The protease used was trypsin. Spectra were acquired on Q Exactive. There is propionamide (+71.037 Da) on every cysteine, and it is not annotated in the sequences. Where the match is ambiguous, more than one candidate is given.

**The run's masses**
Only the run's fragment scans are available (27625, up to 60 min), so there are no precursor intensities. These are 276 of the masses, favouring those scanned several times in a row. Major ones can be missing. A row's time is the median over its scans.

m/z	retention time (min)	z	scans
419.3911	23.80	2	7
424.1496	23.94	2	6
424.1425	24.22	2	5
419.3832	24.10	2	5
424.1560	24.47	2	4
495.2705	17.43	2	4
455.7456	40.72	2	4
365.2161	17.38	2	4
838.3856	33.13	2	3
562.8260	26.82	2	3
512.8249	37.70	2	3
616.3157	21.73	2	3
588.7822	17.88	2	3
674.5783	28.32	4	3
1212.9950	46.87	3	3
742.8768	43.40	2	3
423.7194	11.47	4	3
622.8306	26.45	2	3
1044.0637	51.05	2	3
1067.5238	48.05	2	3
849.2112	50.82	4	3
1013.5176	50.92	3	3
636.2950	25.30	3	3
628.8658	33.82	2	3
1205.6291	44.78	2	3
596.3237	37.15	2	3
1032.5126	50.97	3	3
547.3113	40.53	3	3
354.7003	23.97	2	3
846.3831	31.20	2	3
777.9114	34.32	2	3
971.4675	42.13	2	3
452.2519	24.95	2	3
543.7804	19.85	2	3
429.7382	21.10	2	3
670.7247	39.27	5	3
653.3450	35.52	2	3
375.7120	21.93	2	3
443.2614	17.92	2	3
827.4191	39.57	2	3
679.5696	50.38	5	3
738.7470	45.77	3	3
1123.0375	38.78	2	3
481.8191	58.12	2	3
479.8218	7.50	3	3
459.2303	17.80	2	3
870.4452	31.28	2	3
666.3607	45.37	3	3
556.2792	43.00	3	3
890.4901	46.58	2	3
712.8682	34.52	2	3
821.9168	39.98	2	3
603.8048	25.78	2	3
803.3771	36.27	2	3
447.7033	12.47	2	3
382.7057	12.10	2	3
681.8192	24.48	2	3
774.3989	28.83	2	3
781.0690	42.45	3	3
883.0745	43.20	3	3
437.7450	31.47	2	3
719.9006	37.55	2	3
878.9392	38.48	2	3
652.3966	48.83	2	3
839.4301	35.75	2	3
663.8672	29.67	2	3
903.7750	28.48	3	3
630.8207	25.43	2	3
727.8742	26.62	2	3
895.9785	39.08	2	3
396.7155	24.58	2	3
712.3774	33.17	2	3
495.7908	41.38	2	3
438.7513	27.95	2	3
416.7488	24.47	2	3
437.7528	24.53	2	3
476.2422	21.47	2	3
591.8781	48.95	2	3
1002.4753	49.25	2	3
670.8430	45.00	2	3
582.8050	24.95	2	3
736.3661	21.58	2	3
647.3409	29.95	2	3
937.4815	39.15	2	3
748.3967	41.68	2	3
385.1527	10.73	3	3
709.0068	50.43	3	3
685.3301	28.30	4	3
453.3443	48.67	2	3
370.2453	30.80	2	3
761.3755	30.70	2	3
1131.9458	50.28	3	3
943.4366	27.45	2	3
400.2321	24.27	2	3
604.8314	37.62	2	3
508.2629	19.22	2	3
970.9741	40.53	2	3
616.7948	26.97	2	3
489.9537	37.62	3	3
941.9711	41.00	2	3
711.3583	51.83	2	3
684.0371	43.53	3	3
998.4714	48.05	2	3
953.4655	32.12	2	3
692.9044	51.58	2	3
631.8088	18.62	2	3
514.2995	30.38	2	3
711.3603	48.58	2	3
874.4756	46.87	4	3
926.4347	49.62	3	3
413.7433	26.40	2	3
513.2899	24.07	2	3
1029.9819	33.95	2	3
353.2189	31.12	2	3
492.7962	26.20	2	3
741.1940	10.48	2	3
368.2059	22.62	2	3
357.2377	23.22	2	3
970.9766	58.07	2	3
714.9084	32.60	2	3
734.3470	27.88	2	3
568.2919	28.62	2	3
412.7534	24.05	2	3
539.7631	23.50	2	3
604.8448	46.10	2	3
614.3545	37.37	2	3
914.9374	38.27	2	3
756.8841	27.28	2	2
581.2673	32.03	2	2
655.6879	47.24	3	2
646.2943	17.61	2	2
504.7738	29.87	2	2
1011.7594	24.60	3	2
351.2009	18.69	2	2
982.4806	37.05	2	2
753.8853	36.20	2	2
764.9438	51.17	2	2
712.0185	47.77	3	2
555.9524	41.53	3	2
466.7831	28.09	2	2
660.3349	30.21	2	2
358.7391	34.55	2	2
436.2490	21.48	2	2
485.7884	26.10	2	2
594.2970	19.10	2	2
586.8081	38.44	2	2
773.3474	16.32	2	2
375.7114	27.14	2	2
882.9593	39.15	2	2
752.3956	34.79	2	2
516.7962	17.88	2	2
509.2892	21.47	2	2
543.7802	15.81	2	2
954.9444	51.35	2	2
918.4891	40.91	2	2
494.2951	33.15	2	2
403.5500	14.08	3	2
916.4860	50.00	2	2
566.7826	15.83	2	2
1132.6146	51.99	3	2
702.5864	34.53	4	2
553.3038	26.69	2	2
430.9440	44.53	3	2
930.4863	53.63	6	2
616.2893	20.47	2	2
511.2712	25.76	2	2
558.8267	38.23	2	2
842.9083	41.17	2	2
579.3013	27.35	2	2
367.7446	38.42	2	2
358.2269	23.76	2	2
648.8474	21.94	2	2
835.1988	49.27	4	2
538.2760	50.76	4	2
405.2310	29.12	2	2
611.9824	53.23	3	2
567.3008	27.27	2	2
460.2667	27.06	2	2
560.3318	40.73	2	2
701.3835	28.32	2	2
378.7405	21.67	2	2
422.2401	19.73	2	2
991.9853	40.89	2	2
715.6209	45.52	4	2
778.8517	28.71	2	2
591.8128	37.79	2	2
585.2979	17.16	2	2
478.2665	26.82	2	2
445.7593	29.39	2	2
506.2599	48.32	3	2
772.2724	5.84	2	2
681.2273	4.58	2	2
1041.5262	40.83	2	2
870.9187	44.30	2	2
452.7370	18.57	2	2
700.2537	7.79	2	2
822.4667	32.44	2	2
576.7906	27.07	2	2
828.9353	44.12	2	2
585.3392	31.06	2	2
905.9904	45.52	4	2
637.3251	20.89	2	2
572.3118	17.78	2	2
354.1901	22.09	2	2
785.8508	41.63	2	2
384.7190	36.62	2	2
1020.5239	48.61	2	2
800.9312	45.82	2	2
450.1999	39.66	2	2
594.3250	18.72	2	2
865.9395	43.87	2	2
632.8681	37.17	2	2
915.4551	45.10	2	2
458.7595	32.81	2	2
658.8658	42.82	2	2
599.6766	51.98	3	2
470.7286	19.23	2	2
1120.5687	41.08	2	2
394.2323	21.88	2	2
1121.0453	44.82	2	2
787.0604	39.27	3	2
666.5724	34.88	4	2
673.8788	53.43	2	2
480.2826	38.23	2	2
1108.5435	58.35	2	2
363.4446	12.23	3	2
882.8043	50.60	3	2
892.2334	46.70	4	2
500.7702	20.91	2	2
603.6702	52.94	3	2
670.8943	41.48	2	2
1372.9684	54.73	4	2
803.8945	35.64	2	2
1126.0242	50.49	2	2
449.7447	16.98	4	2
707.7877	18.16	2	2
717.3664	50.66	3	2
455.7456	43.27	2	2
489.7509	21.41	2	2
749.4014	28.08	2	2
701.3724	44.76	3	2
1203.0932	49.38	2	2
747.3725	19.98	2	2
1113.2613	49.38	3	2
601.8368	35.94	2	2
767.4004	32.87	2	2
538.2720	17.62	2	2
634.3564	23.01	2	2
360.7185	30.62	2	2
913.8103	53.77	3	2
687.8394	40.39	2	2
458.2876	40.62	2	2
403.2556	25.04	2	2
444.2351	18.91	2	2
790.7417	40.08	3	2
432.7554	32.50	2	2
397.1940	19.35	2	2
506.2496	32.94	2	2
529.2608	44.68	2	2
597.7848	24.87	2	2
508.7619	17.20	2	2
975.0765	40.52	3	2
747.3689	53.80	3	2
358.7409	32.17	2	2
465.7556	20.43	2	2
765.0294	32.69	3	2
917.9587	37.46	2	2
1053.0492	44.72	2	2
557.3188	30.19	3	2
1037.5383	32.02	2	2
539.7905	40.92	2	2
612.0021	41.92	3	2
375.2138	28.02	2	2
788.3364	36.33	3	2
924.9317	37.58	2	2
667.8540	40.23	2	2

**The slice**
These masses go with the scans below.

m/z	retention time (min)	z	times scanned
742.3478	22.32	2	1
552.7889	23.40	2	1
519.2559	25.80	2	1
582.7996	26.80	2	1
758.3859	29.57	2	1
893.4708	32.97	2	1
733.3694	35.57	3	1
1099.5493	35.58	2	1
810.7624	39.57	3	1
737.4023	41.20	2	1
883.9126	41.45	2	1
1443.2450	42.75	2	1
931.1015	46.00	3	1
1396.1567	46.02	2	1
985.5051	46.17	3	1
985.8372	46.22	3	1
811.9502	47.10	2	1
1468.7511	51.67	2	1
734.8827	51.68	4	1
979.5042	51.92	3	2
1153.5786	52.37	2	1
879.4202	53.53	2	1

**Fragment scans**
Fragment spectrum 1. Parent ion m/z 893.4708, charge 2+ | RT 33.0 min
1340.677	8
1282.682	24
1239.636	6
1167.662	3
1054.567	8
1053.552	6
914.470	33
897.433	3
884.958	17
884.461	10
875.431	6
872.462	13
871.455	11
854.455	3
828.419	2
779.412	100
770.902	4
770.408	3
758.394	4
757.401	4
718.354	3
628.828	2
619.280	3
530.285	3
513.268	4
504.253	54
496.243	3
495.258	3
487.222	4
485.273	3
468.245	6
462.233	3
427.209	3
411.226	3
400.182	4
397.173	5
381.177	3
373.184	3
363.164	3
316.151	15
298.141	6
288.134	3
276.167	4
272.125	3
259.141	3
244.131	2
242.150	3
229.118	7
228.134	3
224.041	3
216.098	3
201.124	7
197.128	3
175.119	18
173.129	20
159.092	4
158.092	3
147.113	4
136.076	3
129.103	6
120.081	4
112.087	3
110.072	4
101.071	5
Possible identities: {"LDSITWRPVVDNNTR": 0.99}
Fragment ions: R-NH3 immonium (112.087), y1-NH3 (158.092), W immonium (159.092), y1 (175.119), int(PV) (197.128), a2 (201.124), int(NT) (216.098), b2 (229.118), y2-NH3 (259.141), y2 (276.167), int(TW) (288.134), b3-H2O (298.141), b3 (316.151), y3-NH3 (373.184), b4-H2O (411.226), y4-NH3 (487.222), y4 (504.253), b5 (530.285), y5 (619.280), y10 2+ (628.828), y6 (718.354), y13-H2O 2+ (770.408), y13-NH3 2+ (770.902), y13 2+ (779.412), y14-NH3 2+ (828.419), b7-H2O (854.455), b7 (872.462), precursor-H2O 2+ (884.461), precursor-NH3 2+ (884.958), y8 (914.470), y9-NH3 (1053.552), b10 (1167.662), y10-NH3 (1239.636), b11 (1282.682), y11-NH3 (1340.677)

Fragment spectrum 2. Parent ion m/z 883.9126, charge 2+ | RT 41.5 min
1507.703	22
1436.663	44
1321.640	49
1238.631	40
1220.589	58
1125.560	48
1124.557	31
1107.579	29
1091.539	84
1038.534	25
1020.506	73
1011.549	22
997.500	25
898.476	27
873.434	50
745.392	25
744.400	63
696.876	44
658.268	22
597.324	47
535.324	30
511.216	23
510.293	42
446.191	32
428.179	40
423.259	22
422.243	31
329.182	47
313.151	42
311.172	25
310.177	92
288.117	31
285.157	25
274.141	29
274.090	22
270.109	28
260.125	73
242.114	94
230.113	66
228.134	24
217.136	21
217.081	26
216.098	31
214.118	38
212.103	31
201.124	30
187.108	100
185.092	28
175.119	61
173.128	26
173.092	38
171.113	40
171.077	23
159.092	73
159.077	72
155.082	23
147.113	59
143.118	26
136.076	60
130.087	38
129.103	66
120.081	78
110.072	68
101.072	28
Possible identities: {"TGTADTEAFEFSSIYK": 0.99}
Fragment ions: F immonium (120.081), y1-H2O (129.103), y1-NH3 (130.087), Y immonium (136.076), y1 (147.113), int(TA-H2O) (155.082), b2 (159.077), int(TA) (173.092), int(SI-CO) (173.128), int(SI) (201.124), int(GTA-H2O) (212.103), int(DT) (217.081), int(GTA) (230.113), b3-H2O (242.114), b3 (260.125), int(TAD-H2O) (270.109), int(TAD) (288.117), y2 (310.177), b4-H2O (313.151), y3 (423.259), b5-H2O (428.179), b5 (446.191), y4 (510.293), int(FEFS) (511.216), y5 (597.324), b7-H2O (658.268), y6 (744.400), y7 (873.434), y8 (1020.506), y9 (1091.539), y10 (1220.589), y11 (1321.640), y12 (1436.663), y13 (1507.703)

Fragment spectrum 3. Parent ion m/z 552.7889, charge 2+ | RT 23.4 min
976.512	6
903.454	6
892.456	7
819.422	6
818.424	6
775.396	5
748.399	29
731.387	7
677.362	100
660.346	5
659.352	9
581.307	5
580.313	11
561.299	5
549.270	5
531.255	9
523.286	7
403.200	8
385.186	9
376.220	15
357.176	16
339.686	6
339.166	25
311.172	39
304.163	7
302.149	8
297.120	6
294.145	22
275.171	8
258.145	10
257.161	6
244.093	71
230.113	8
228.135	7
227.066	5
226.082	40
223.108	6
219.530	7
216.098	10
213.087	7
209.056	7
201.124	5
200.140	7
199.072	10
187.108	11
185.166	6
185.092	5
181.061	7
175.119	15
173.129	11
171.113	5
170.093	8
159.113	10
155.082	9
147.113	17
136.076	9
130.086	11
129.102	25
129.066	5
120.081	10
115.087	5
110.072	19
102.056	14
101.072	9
Possible identities: {"ENIAPGFTQK": 0.99}
Fragment ions: Q immonium (101.072), a1 (102.056), F immonium (120.081), y1-H2O (129.102), y1-NH3 (130.086), y1 (147.113), int(PG) (155.082), int(NI-CO) (200.140), a2 (216.098), b2-H2O (226.082), b2-NH3 (227.066), int(NI) (228.135), int(TQ) (230.113), b2 (244.093), y2-H2O (257.161), y2-NH3 (258.145), y2 (275.171), int(PGF) (302.149), b3-H2O (339.166), b3 (357.176), y3 (376.220), int(PGFT) (403.200), y4 (523.286), int(PGFTQ) (531.255), y5 (580.313), y6-H2O (659.352), y6 (677.362), y7 (748.399)

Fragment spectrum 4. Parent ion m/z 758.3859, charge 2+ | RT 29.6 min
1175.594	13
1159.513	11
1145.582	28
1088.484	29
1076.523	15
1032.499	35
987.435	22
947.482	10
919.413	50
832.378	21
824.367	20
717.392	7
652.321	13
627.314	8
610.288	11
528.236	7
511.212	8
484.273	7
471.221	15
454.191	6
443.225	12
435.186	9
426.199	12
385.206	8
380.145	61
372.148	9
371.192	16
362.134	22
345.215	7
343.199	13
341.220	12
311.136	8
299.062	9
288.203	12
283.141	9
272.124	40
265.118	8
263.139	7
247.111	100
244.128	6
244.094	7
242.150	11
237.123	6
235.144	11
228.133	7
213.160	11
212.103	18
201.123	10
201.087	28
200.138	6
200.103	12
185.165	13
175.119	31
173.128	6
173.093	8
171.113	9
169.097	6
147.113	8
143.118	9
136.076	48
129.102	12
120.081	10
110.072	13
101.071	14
Possible identities: {"AEAVLLSGEEAEAAR": 0.99}
Fragment ions: a2 (173.093), y1 (175.119), b2 (201.087), a3 (244.128), b3 (272.124), a4 (343.199), b4 (371.192), b5 (484.273), y8 (832.378), y9 (919.413), y10 (1032.499), y11 (1145.582)

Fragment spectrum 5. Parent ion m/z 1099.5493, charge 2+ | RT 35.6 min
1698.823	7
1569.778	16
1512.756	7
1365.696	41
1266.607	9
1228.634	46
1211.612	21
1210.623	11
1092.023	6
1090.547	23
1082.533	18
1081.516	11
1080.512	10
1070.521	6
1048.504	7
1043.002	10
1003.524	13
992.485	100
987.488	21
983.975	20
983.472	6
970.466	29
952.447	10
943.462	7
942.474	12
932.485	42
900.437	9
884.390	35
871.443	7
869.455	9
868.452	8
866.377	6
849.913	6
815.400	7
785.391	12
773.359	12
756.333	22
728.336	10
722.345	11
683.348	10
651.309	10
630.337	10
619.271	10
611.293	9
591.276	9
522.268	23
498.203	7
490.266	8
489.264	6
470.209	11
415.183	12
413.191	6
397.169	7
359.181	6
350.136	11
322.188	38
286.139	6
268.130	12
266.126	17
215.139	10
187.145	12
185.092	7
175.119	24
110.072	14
Possible identities: {"LTPSTEGFHQPAPLAEAEFR": 0.99}
Fragment ions: H immonium (110.072), y1 (175.119), int(PS) (185.092), a2 (187.145), b2 (215.139), int(HQ) (266.126), int(TPS-H2O) (268.130), int(TPS) (286.139), y2 (322.188), int(FHQ) (413.191), int(PSTE) (415.183), y4 (522.268), int(PSTEGF) (619.271), y5 (651.309), y12 2+ (683.348), y6 (722.345), y14 2+ (785.391), b8-H2O (815.400), y15 2+ (849.913), y16 2+ (900.437), y8 (932.485), a9 (942.474), b9-H2O (952.447), b9 (970.466), y18-H2O 2+ (983.472), y18-NH3 2+ (983.975), y18 2+ (992.485), y9 (1003.524), y19 2+ (1043.002), b10-H2O (1080.512), b10-H2O M+1 (1081.516), precursor-H2O 2+ (1090.547), y11-H2O (1210.623), y11-NH3 (1211.612), y11 (1228.634), b12 (1266.607), y12 (1365.696), y13 (1512.756), y14 (1569.778), y15 (1698.823)

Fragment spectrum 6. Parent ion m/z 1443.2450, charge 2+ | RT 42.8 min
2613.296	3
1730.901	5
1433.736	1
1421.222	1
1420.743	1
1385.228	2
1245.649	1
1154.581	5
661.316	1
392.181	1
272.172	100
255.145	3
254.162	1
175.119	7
Possible identities: unassigned

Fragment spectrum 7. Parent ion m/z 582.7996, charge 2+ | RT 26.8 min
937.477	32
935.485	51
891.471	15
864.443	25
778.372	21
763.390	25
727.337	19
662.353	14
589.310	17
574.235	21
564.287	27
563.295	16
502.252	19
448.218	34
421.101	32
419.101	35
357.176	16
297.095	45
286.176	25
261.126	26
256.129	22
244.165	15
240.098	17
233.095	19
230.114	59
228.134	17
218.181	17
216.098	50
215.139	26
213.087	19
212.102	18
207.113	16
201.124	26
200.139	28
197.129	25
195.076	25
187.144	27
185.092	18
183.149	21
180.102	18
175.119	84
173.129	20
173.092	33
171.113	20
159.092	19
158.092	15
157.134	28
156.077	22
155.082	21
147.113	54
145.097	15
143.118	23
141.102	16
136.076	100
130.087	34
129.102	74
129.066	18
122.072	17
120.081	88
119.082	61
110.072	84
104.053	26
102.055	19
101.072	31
Possible identities: {"TQATTTLWDK": 0.99}
Fragment ions: Q immonium (101.072), y1-H2O (129.102), y1-NH3 (130.087), y1 (147.113), W immonium (159.092), b2-H2O (212.102), b2-NH3 (213.087), b2 (230.114), y3 (448.218), y5 (662.353), y6 (763.390), y7 (864.443), y8 (935.485)

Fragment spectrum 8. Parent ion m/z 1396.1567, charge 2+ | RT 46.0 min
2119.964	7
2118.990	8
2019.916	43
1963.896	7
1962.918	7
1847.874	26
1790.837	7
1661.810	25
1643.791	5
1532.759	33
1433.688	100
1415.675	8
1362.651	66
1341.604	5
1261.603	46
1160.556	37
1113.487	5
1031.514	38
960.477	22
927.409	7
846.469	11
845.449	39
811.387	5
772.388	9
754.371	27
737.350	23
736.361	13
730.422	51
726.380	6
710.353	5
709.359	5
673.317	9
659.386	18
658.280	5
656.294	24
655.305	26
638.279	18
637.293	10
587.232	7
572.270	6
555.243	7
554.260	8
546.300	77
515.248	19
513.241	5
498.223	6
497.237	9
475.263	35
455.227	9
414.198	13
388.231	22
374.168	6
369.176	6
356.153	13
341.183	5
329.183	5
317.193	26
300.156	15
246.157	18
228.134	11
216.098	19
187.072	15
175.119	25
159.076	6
Possible identities: {"DALNTGTVGDGEEVATTEADDAIASAAAR": 0.99}
Fragment ions: a2 (159.076), y1 (175.119), b2 (187.072), int(NT) (216.098), int(LN) (228.134), y2 (246.157), b3 (300.156), y3 (317.193), int(LNT) (329.183), int(NTGT) (374.168), y4 (388.231), b4 (414.198), y5 (475.263), b5-H2O (497.237), b5-NH3 (498.223), b5 (515.248), y6 (546.300), b6-H2O (554.260), b6-NH3 (555.243), b6 (572.270), b7-H2O (655.305), b7-NH3 (656.294), y7 (659.386), b7 (673.317), y8 (730.422), b8-H2O (754.371), b8 (772.388), y9 (845.449), b10-NH3 (927.409), y10 (960.477), y11 (1031.514), y12 (1160.556), y13 (1261.603), y14 (1362.651), y15-H2O (1415.675), y15 (1433.688), y16 (1532.759), y17-H2O (1643.791), y17 (1661.810), y18 (1790.837), y19 (1847.874), y21 (2019.916), y22 (2118.990)

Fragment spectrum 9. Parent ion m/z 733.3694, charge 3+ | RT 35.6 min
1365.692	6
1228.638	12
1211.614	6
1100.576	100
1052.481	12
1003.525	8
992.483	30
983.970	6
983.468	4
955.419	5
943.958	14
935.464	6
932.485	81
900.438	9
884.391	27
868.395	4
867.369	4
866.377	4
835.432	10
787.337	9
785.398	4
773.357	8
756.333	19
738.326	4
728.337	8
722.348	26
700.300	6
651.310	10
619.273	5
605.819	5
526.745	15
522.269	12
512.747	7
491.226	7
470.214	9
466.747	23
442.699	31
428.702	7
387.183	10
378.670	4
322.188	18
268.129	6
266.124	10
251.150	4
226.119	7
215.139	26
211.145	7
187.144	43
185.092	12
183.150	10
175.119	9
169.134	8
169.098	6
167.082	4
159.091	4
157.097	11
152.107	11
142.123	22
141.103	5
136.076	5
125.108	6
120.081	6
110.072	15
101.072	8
The same neutral mass as scan 5, in a different charge state and at about the same time. The peaks in common include scan 5's y6, y8, y9, y11, y12, y14 2+, y16 2+ and y18 2+.
Possible identities: {"LTPSTEGFHQPAPLAEAEFR": 0.99}
Fragment ions: Q immonium (101.072), H immonium (110.072), F immonium (120.081), int(PA-CO) (141.103), int(PS-CO) (157.097), int(PS-H2O) (167.082), int(PA) (169.098), y1 (175.119), int(PL-CO) (183.150), int(PS) (185.092), a2 (187.144), int(PL) (211.145), b2 (215.139), y3 2+ (226.119), int(HQ) (266.124), y2 (322.188), y8 2+ (466.747), int(GFHQ) (470.214), y4 (522.269), y11-H2O 2+ (605.819), int(PSTEGF) (619.273), y5 (651.310), y6 (722.348), y14 2+ (785.398), y7 (835.432), y16 2+ (900.438), y8 (932.485), y17 2+ (943.958), y18-NH3 2+ (983.970), y18 2+ (992.483), y9 (1003.525), y10 (1100.576), y11-NH3 (1211.614), y11 (1228.638), y12 (1365.692)

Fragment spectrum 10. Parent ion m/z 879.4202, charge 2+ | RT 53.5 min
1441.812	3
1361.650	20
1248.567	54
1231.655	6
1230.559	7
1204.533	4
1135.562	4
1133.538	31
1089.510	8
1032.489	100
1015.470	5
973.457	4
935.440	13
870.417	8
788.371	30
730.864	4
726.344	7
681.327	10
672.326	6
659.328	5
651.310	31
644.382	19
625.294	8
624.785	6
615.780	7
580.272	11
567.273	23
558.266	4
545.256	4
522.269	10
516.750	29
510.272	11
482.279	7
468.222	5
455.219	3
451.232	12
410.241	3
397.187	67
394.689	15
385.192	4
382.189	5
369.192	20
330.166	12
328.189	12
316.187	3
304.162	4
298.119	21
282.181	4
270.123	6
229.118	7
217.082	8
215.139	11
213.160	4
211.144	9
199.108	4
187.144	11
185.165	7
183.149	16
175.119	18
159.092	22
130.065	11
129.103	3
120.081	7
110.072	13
Possible identities: {"[Gln->pyro-Glu]-QWVIDTPFHAEFER": 0.99}
Fragment ions: H immonium (110.072), F immonium (120.081), W immonium (159.092), y1 (175.119), int(VI-CO) (185.165), int(TP) (199.108), int(VI) (213.160), int(DT) (217.082), int(ID) (229.118), a2 (270.123), b2 (298.119), y2 (304.162), int(VID) (328.189), int(IDT) (330.166), a3 (369.192), int(PFH) (382.189), b3 (397.187), y3 (451.232), y7 2+ (468.222), a4 (482.279), b4 (510.272), y8 2+ (516.750), y9-H2O 2+ (558.266), y9 2+ (567.273), y4 (580.272), y10-H2O 2+ (615.780), y10 2+ (624.785), b5 (625.294), y5 (651.310), y11-H2O 2+ (672.326), y11 2+ (681.327), b6 (726.344), y12 2+ (730.864), y6 (788.371), precursor-H2O 2+ (870.417), y7 (935.440), y8-NH3 (1015.470), y8 (1032.489), b9-H2O (1089.510), y9 (1133.538), y10-H2O (1230.559), y10 (1248.567), y11 (1361.650)

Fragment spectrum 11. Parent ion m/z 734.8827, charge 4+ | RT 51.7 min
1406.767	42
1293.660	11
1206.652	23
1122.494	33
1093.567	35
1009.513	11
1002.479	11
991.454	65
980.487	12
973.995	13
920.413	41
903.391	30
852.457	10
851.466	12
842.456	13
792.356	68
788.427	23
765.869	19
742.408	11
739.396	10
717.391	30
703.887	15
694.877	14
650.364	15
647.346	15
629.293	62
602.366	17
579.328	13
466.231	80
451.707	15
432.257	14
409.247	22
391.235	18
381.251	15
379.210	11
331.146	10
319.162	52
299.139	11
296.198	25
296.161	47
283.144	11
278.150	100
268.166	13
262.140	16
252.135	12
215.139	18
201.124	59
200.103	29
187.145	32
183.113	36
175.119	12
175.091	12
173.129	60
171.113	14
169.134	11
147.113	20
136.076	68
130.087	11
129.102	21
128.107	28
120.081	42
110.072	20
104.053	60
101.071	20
Possible identities: {"VTLGGTDLATVHQLPPTLMAQYYFGDK": 0.90}
Fragment ions: Q immonium (101.071), M immonium (104.053), H immonium (110.072), F immonium (120.081), y1-H2O (129.102), y1-NH3 (130.087), Y immonium (136.076), y1 (147.113), int(LG) (171.113), a2 (173.129), b2-H2O (183.113), int(TL-CO) (187.145), int(AQ) (200.103), b2 (201.124), int(TL) (215.139), y2 (262.140), int(PPT-H2O) (278.150), int(PPT) (296.161), b3-H2O (296.198), y3 (319.162), int(MAQ) (331.146), int(HQL) (379.210), int(LPPT) (409.247), y7-H2O 2+ (451.707), y4 (466.231), y5 (629.293), b13 2+ (647.346), b14-H2O 2+ (694.877), b14 2+ (703.887), b8-H2O (739.396), y13 2+ (765.869), y6 (792.356), b17-H2O 2+ (842.456), b17 2+ (851.466), y7-NH3 (903.391), y7 (920.413), y8 (991.454), y9 (1122.494), b14 (1406.767)

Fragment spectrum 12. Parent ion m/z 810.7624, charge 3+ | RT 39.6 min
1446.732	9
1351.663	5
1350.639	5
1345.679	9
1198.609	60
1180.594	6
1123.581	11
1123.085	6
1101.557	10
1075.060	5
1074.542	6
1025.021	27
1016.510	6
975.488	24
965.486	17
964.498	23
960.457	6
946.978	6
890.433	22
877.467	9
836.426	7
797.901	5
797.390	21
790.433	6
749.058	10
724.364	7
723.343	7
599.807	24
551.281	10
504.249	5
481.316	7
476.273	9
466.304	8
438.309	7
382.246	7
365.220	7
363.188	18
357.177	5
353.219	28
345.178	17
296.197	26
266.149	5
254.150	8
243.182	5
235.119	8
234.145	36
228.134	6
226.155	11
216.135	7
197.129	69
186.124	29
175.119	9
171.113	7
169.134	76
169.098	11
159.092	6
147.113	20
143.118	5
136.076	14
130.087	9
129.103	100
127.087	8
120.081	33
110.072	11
Possible identities: {"GKPVVGIGEFTFPHSSSNLIESK": 0.99}
Fragment ions: H immonium (110.072), F immonium (120.081), y1-H2O (129.103), y1-NH3 (130.087), int(GI-CO) (143.118), y1 (147.113), b2-NH3 (169.098), int(PV-CO) (169.134), int(GI) (171.113), b2 (186.124), int(PV) (197.129), y2-H2O (216.135), int(KP) (226.155), int(NL) (228.134), y2 (234.145), int(PH) (235.119), b3-NH3 (266.149), int(PVV) (296.197), y3-H2O (345.178), int(PVVG) (353.219), int(GIGE) (357.177), y3 (363.188), b4-NH3 (365.220), b4 (382.246), int(PVVGI) (466.304), y4 (476.273), b5 (481.316), y10 2+ (551.281), y11 2+ (599.807), y21 3+ (749.058), y7 (790.433), y8 (877.467), y16 2+ (890.433), y17 2+ (946.978), y9 (964.498), y18 2+ (975.488), y19-NH3 2+ (1016.510), y19 2+ (1025.021), y10 (1101.557), y21 2+ (1123.085), y21 2+ M+1 (1123.581), y11-H2O (1180.594), y11 (1198.609), y12 (1345.679), y13 (1446.732)

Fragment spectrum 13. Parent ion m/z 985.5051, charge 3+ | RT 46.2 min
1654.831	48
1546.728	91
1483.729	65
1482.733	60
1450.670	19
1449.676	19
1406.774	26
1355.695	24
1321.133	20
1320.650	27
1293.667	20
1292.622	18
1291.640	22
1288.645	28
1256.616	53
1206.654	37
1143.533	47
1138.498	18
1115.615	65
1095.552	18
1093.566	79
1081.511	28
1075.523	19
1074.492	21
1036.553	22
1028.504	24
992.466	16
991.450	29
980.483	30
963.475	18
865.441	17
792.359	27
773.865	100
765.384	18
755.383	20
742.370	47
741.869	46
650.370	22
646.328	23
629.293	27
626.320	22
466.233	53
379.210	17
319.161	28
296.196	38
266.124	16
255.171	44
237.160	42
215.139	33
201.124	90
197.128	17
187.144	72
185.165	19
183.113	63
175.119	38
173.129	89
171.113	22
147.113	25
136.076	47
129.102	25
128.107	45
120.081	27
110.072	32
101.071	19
Possible identities: {"VTLGGTDLATVHQLPPTLM[Oxidation]AQYYFGDK at M+2": 0.90}
Fragment ions: Q immonium (101.071), H immonium (110.072), F immonium (120.081), y1-H2O (129.102), Y immonium (136.076), y1 (147.113), a2 (173.129), b2-H2O (183.113), b2 (201.124), b3-H2O (296.196), y3 (319.161), int(HQL) (379.210), y4 (466.233), b7-H2O (626.320), y5 (629.293), y13-CH4SO 2+ (741.869), y13-CH4SO 2+ M+1 (742.370), y13 2+ (773.865), y6 (792.359), y8 (991.450), y9-CH4SO (1074.492), y9 (1138.498), y23 2+ (1291.640), b13 (1293.667), b14 (1406.774), y12 (1449.676), y12 M+1 (1450.670), y13-CH4SO (1482.733), y13-CH4SO M+1 (1483.729), y13 (1546.728)

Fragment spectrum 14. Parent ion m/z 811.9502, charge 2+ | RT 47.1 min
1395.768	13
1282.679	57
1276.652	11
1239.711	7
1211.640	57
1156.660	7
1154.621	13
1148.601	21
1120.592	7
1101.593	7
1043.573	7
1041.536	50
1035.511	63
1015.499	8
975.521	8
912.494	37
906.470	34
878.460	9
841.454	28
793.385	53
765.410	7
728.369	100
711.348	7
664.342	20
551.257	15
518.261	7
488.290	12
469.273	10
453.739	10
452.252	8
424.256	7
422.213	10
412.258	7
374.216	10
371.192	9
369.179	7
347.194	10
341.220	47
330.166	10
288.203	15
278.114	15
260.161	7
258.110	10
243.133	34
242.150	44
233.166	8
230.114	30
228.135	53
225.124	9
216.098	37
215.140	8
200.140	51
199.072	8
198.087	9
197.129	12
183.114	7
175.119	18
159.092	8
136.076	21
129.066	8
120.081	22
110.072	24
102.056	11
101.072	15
Possible identities: {"NLLAGLEALPQEAQR": 0.99}
Fragment ions: Q immonium (101.072), E immonium (102.056), int(AG) (129.066), y1 (175.119), a2 (200.140), int(LE-CO) (215.140), int(LE-H2O) (225.124), b2 (228.135), int(QE-CO) (230.114), int(LAG) (242.150), int(LE) (243.133), int(QE) (258.110), b3 (341.220), int(AGLE) (371.192), y3 (374.216), b4 (412.258), b5-NH3 (452.252), b5 (469.273), y6-NH3 (711.348), y6 (728.369), b8-NH3 (765.410), y7 (841.454), y8 (912.494), y9 (1041.536), y10 (1154.621), y11 (1211.640), y12 (1282.679), y13 (1395.768)

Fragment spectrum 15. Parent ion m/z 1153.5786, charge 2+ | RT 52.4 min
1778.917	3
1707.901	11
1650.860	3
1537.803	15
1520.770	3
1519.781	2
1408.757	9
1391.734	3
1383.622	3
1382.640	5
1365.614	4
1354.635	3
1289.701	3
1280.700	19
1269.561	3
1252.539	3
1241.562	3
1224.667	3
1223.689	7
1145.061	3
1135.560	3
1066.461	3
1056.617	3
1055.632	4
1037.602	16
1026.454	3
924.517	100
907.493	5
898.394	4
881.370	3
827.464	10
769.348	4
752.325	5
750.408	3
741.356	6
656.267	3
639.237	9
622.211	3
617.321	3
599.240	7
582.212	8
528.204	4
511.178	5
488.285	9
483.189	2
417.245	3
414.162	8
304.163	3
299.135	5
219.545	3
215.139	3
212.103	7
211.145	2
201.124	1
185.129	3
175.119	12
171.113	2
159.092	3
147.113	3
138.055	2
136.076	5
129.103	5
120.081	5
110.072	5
Possible identities: {"PNSDNAGIEQGWLPPLEAIER": 0.98}
Fragment ions: W immonium (159.092), int(GI) (171.113), y1 (175.119), int(AI) (185.129), int(LP) (211.145), b2 (212.103), b3 (299.135), y2 (304.163), b4 (414.162), y3 (417.245), y4 (488.285), b5-NH3 (511.178), b5 (528.204), b6-NH3 (582.212), b6 (599.240), y5 (617.321), b7-NH3 (639.237), b7 (656.267), a8 (741.356), b8-NH3 (752.325), b8 (769.348), y7 (827.464), b9-NH3 (881.370), b9 (898.394), y8-NH3 (907.493), y8 (924.517), b10 (1026.454), y9 (1037.602), b11-NH3 (1066.461), precursor-NH3 2+ (1145.061), y10 (1223.689), a12 (1241.562), b12-NH3 (1252.539), b12 (1269.561), y11 (1280.700), a13 (1354.635), b13-NH3 (1365.614), b13 (1382.640), y12-NH3 (1391.734), y12 (1408.757), y13-H2O (1519.781), y13-NH3 (1520.770), y13 (1537.803), y14 (1650.860), y15 (1707.901), y16 (1778.917)

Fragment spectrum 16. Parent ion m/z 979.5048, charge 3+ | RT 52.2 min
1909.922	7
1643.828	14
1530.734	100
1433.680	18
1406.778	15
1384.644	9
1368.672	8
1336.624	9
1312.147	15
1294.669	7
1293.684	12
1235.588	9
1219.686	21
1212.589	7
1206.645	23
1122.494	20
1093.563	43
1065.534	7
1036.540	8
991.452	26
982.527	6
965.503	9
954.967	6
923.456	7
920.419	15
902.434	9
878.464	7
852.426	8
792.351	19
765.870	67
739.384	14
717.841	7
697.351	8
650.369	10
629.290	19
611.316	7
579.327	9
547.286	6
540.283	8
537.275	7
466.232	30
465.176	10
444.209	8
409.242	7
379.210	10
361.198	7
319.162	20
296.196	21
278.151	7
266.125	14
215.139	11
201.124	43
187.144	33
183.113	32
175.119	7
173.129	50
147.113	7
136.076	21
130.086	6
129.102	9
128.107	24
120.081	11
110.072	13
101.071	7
Same neutral mass as scan 11, at another charge. Recurring here: that scan's y3, y4, y5, y6, y7, y8, y9 and y13 2+.
Possible identities: {"VTLGGTDLATVHQLPPTLMAQYYFGDK": 0.99}
Fragment ions: Q immonium (101.071), H immonium (110.072), F immonium (120.081), y1-H2O (129.102), y1-NH3 (130.086), Y immonium (136.076), y1 (147.113), a2 (173.129), b2-H2O (183.113), int(TL-CO) (187.144), b2 (201.124), int(TL) (215.139), int(HQ) (266.125), b3-H2O (296.196), y3 (319.162), int(HQL) (379.210), int(LPPT) (409.242), y4 (466.232), int(PPTLM) (540.283), y5 (629.290), y13 2+ (765.870), y6 (792.351), y7 (920.419), y16 2+ (954.967), y8 (991.452), y9 (1122.494), y10 (1235.588), b13 (1293.684), y24 2+ (1312.147), y11 (1336.624), y25 2+ (1368.672), b14 (1406.778), y12 (1433.680), y13 (1530.734), y14 (1643.828)

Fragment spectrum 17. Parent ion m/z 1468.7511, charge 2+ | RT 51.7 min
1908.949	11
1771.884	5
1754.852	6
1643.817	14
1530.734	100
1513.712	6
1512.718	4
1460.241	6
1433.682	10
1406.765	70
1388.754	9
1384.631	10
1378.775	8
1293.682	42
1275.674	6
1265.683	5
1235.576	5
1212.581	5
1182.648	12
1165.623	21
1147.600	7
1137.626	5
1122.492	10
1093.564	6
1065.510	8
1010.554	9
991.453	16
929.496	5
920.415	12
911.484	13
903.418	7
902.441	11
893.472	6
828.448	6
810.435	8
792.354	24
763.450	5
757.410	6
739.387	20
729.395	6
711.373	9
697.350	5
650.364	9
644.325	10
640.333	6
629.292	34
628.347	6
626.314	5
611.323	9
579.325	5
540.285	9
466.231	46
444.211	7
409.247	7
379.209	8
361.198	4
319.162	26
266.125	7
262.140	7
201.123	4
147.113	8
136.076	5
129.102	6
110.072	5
Same neutral mass as scan 16, at another charge. Shared peaks include that scan's y6, y7, y8, y9, y10, y12, y13 and y14.
Possible identities: {"VTLGGTDLATVHQLPPTLMAQYYFGDK": 0.99}
Fragment ions: H immonium (110.072), y1-H2O (129.102), Y immonium (136.076), y1 (147.113), b2 (201.123), y2 (262.140), int(HQ) (266.125), y3 (319.162), int(HQL) (379.209), int(LPPT) (409.247), y4 (466.231), int(PPTLM) (540.285), int(PPTLMA) (611.323), b7-H2O (626.314), y5 (629.292), b7 (644.325), b8 (757.410), y6 (792.354), b9-H2O (810.435), b9 (828.448), b10-H2O (911.484), y7 (920.415), b10 (929.496), y8 (991.453), b11-H2O (1010.554), y9 (1122.492), a12 (1137.626), b12 (1165.623), y10 (1235.576), a13 (1265.683), b13-H2O (1275.674), b13 (1293.682), a14 (1378.775), b14-H2O (1388.754), b14 (1406.765), y12 (1433.682), precursor-NH3 2+ (1460.241), y13-H2O (1512.718), y13-NH3 (1513.712), y13 (1530.734), y14 (1643.817), y15-NH3 (1754.852), y15 (1771.884), y16 (1908.949)

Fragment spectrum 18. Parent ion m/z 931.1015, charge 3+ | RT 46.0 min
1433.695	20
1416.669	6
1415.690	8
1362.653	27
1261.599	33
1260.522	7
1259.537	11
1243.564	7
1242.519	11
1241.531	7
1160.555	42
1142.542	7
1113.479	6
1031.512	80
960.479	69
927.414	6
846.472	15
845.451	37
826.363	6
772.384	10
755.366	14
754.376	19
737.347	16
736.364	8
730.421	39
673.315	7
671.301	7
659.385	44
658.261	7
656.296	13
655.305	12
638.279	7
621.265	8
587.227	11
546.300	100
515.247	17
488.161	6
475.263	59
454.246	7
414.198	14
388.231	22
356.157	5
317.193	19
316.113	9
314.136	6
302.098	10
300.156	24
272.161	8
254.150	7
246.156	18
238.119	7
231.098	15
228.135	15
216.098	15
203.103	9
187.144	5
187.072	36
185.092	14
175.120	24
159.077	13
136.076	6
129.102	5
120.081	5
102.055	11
The same neutral mass as scan 8, in a different charge state and at about the same time. Shared peaks include scan 8's y8, y9, y10, y11, y12, y13, y14 and y15.
Possible identities: {"DALNTGTVGDGEEVATTEADDAIASAAAR": 0.99}
Fragment ions: E immonium (102.055), a2 (159.077), y1 (175.120), int(TT-H2O) (185.092), b2 (187.072), int(TT) (203.103), int(NT) (216.098), int(LN) (228.135), int(TE) (231.098), y2 (246.156), a3 (272.161), b3 (300.156), int(DGE) (302.098), int(GEE) (316.113), y3 (317.193), y4 (388.231), b4 (414.198), y5 (475.263), b5 (515.247), y6 (546.300), b7-H2O (655.305), y7 (659.385), b7 (673.315), y8 (730.421), b8-H2O (754.376), b8 (772.384), y9 (845.451), b10-NH3 (927.414), y10 (960.479), y11 (1031.512), b12-NH3 (1113.479), y12-H2O (1142.542), y12 (1160.555), b13-H2O (1241.531), b13-NH3 (1242.519), b13 (1259.537), y13 (1261.599), y14 (1362.653), y15-H2O (1415.690), y15-NH3 (1416.669), y15 (1433.695)

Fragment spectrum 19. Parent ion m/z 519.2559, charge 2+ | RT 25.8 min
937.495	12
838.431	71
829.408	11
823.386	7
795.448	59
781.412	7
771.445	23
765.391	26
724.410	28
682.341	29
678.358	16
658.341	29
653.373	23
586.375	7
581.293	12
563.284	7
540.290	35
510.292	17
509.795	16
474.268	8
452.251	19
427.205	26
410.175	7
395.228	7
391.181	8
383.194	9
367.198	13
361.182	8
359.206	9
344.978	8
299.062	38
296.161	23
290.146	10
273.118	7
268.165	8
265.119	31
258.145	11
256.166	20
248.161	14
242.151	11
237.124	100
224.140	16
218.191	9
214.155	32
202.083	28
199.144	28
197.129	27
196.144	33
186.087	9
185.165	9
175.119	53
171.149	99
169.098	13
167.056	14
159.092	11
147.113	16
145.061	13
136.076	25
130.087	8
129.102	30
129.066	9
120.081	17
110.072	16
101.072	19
Possible identities: {"SGGASGFLADR": 0.90}
Fragment ions: F immonium (120.081), b2 (145.061), y1 (175.119), b3 (202.083), b4 (273.118), y2 (290.146), y3 (361.182), y4 (474.268), y6 (678.358), y7 (765.391)
Likely also present: QLAALLHDR/2 at m/z 518.80, with b2 (242.151), y3 (427.205), y4 (540.290), y5 (653.373), y6 (724.410), y7 (795.448)

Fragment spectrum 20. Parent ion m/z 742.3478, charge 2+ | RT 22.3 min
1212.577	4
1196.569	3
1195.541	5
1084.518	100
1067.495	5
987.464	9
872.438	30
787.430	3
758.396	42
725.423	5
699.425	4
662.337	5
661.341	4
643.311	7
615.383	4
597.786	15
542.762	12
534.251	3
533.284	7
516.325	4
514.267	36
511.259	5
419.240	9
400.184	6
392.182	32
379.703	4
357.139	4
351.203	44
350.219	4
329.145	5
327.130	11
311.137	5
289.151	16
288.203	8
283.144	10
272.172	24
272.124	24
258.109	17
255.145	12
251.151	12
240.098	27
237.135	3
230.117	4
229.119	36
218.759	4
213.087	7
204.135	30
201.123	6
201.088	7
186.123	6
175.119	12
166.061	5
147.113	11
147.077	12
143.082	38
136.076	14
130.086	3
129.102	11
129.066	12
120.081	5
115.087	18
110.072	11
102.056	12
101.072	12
Possible identities: {"AAEQPDNPQNFPR": 0.99}
Fragment ions: Q immonium (101.072), E immonium (102.056), a2 (115.087), F immonium (120.081), b2 (143.082), y1 (175.119), int(AE) (201.088), int(PD) (213.087), int(EQ-H2O) (240.098), y2-NH3 (255.145), int(EQ) (258.109), b3 (272.124), y2 (272.172), int(AEQ-H2O) (311.137), int(PDN) (327.130), int(AEQ) (329.145), y6 2+ (379.703), b4 (400.184), y3 (419.240), y4 (533.284), y9-NH3 2+ (534.251), y9 2+ (542.762), y10-H2O 2+ (597.786), y5 (661.341), y6 (758.396), y7 (872.438), y8 (987.464), y9-NH3 (1067.495), y9 (1084.518), y10-NH3 (1195.541), y10 (1212.577)

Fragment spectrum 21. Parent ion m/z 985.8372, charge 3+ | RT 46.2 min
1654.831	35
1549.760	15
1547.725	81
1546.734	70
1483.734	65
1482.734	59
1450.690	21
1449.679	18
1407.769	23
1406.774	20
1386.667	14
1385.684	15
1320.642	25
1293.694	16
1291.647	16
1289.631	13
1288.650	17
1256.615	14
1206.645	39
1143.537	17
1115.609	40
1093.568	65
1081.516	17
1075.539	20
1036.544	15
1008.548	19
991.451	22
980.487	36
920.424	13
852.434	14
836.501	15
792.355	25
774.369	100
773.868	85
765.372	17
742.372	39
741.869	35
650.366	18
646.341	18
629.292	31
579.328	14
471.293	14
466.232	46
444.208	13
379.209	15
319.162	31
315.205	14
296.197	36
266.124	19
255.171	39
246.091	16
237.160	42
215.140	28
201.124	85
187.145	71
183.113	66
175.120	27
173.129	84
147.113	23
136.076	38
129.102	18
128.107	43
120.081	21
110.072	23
Possible identities: {"VTLGGTDLATVHQLPPTLM[Oxidation]AQYYFGDK at M+3": 0.90}
Fragment ions: H immonium (110.072), F immonium (120.081), y1-H2O (129.102), Y immonium (136.076), y1 (147.113), a2 (173.129), b2-H2O (183.113), b2 (201.124), b3-H2O (296.197), y3 (319.162), int(HQL) (379.209), y4 (466.232), y5 (629.292), y13-CH4SO 2+ (741.869), y13-CH4SO 2+ M+1 (742.372), y13 2+ (773.868), y13 2+ M+1 (774.369), y6 (792.355), y7 (920.424), y8 (991.451), y23 2+ (1291.647), b13 (1293.694), y12-CH4SO (1385.684), b14 (1406.774), b14 M+1 (1407.769), y12 (1449.679), y12 M+1 (1450.690), y13-CH4SO (1482.734), y13-CH4SO M+1 (1483.734), y13 (1546.734), y13 M+1 (1547.725)

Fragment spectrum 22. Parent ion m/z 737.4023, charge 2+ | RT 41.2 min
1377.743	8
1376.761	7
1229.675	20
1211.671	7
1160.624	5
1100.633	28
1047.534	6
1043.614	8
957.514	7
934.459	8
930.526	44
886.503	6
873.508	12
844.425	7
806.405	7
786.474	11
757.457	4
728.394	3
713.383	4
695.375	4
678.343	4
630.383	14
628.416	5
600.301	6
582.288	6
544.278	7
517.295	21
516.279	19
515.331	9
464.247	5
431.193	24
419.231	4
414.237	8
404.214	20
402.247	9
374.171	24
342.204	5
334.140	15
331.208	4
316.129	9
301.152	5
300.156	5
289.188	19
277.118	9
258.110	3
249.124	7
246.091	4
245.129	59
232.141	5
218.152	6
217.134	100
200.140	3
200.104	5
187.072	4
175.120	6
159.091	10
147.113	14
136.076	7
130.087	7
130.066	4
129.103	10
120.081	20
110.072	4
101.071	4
Possible identities: {"PFEGLGSGVIIDAAK": 0.99}
Fragment ions: F immonium (120.081), y1-H2O (129.103), y1-NH3 (130.087), y1 (147.113), int(EG) (187.072), y2-H2O (200.140), a2 (217.134), y2 (218.152), b2 (245.129), int(FE-CO) (249.124), int(DAA) (258.110), int(FE) (277.118), y3 (289.188), int(EGL) (300.156), int(GSGV) (301.152), int(FEG-H2O) (316.129), int(FEG) (334.140), int(IID) (342.204), b3 (374.171), y4 (404.214), b4 (431.193), a5 (516.279), y5 (517.295), b5 (544.278), y6 (630.383), precursor-H2O 2+ (728.394), y8 (786.474), b9 (844.425), y9 (873.508), y10 (930.526), b10 (957.514), y11 (1043.614), y12 (1100.633), y13-H2O (1211.671), y13 (1229.675)

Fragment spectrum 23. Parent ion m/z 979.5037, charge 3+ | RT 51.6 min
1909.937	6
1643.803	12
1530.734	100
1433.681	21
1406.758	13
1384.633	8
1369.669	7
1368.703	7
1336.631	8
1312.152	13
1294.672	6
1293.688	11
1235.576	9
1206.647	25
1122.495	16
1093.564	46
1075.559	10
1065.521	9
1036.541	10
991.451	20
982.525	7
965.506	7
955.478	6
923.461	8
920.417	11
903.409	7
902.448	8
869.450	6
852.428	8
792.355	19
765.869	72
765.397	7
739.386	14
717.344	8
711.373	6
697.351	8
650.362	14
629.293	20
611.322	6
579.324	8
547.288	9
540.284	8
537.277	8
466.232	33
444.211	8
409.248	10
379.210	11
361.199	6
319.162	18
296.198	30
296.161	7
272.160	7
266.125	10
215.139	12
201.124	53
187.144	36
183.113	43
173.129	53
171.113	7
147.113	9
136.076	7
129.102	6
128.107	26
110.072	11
The same neutral mass as scan 17, at another charge and at about the same time. Recurring here: scan 17's y6, y7, y8, y9, y10, y12, y13 and y14.
Possible identities: {"VTLGGTDLATVHQLPPTLMAQYYFGDK": 0.99}
Fragment ions: H immonium (110.072), y1-H2O (129.102), Y immonium (136.076), y1 (147.113), int(LG) (171.113), a2 (173.129), b2-H2O (183.113), int(TL-CO) (187.144), b2 (201.124), int(TL) (215.139), int(HQ) (266.125), int(TLG) (272.160), int(PPT) (296.161), b3-H2O (296.198), y3 (319.162), int(HQL) (379.210), int(LPPT) (409.248), y4 (466.232), int(PPTLM) (540.284), int(PPTLMA) (611.322), y5 (629.293), y12 2+ (717.344), y13 2+ (765.869), y6 (792.355), y7 (920.417), y8 (991.451), y9 (1122.495), y10 (1235.576), b13 (1293.688), y24 2+ (1312.152), y11 (1336.631), y25 2+ (1368.703), b14 (1406.758), y12 (1433.681), y13 (1530.734), y14 (1643.803)

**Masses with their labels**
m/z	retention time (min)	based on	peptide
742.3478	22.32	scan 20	AAEQPDNPQNFPR
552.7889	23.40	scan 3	ENIAPGFTQK
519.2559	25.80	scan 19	SGGASGFLADR
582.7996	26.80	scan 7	TQATTTLWDK
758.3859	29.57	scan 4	AEAVLLSGEEAEAAR
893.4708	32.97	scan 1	LDSITWRPVVDNNTR
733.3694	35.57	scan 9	LTPSTEGFHQPAPLAEAEFR
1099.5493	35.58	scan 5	LTPSTEGFHQPAPLAEAEFR
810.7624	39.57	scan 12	GKPVVGIGEFTFPHSSSNLIESK
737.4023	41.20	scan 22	PFEGLGSGVIIDAAK
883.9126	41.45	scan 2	TGTADTEAFEFSSIYK
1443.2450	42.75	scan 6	not assigned
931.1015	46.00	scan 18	DALNTGTVGDGEEVATTEADDAIASAAAR
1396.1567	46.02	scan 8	DALNTGTVGDGEEVATTEADDAIASAAAR
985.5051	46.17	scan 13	VTLGGTDLATVHQLPPTLM[Oxidation]AQYYFGDK at M+2
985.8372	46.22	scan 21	VTLGGTDLATVHQLPPTLM[Oxidation]AQYYFGDK at M+3
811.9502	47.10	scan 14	NLLAGLEALPQEAQR
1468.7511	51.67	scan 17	VTLGGTDLATVHQLPPTLMAQYYFGDK
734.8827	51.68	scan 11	VTLGGTDLATVHQLPPTLMAQYYFGDK
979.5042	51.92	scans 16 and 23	VTLGGTDLATVHQLPPTLMAQYYFGDK
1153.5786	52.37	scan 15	PNSDNAGIEQGWLPPLEAIER
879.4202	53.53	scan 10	[Gln->pyro-Glu]-QWVIDTPFHAEFER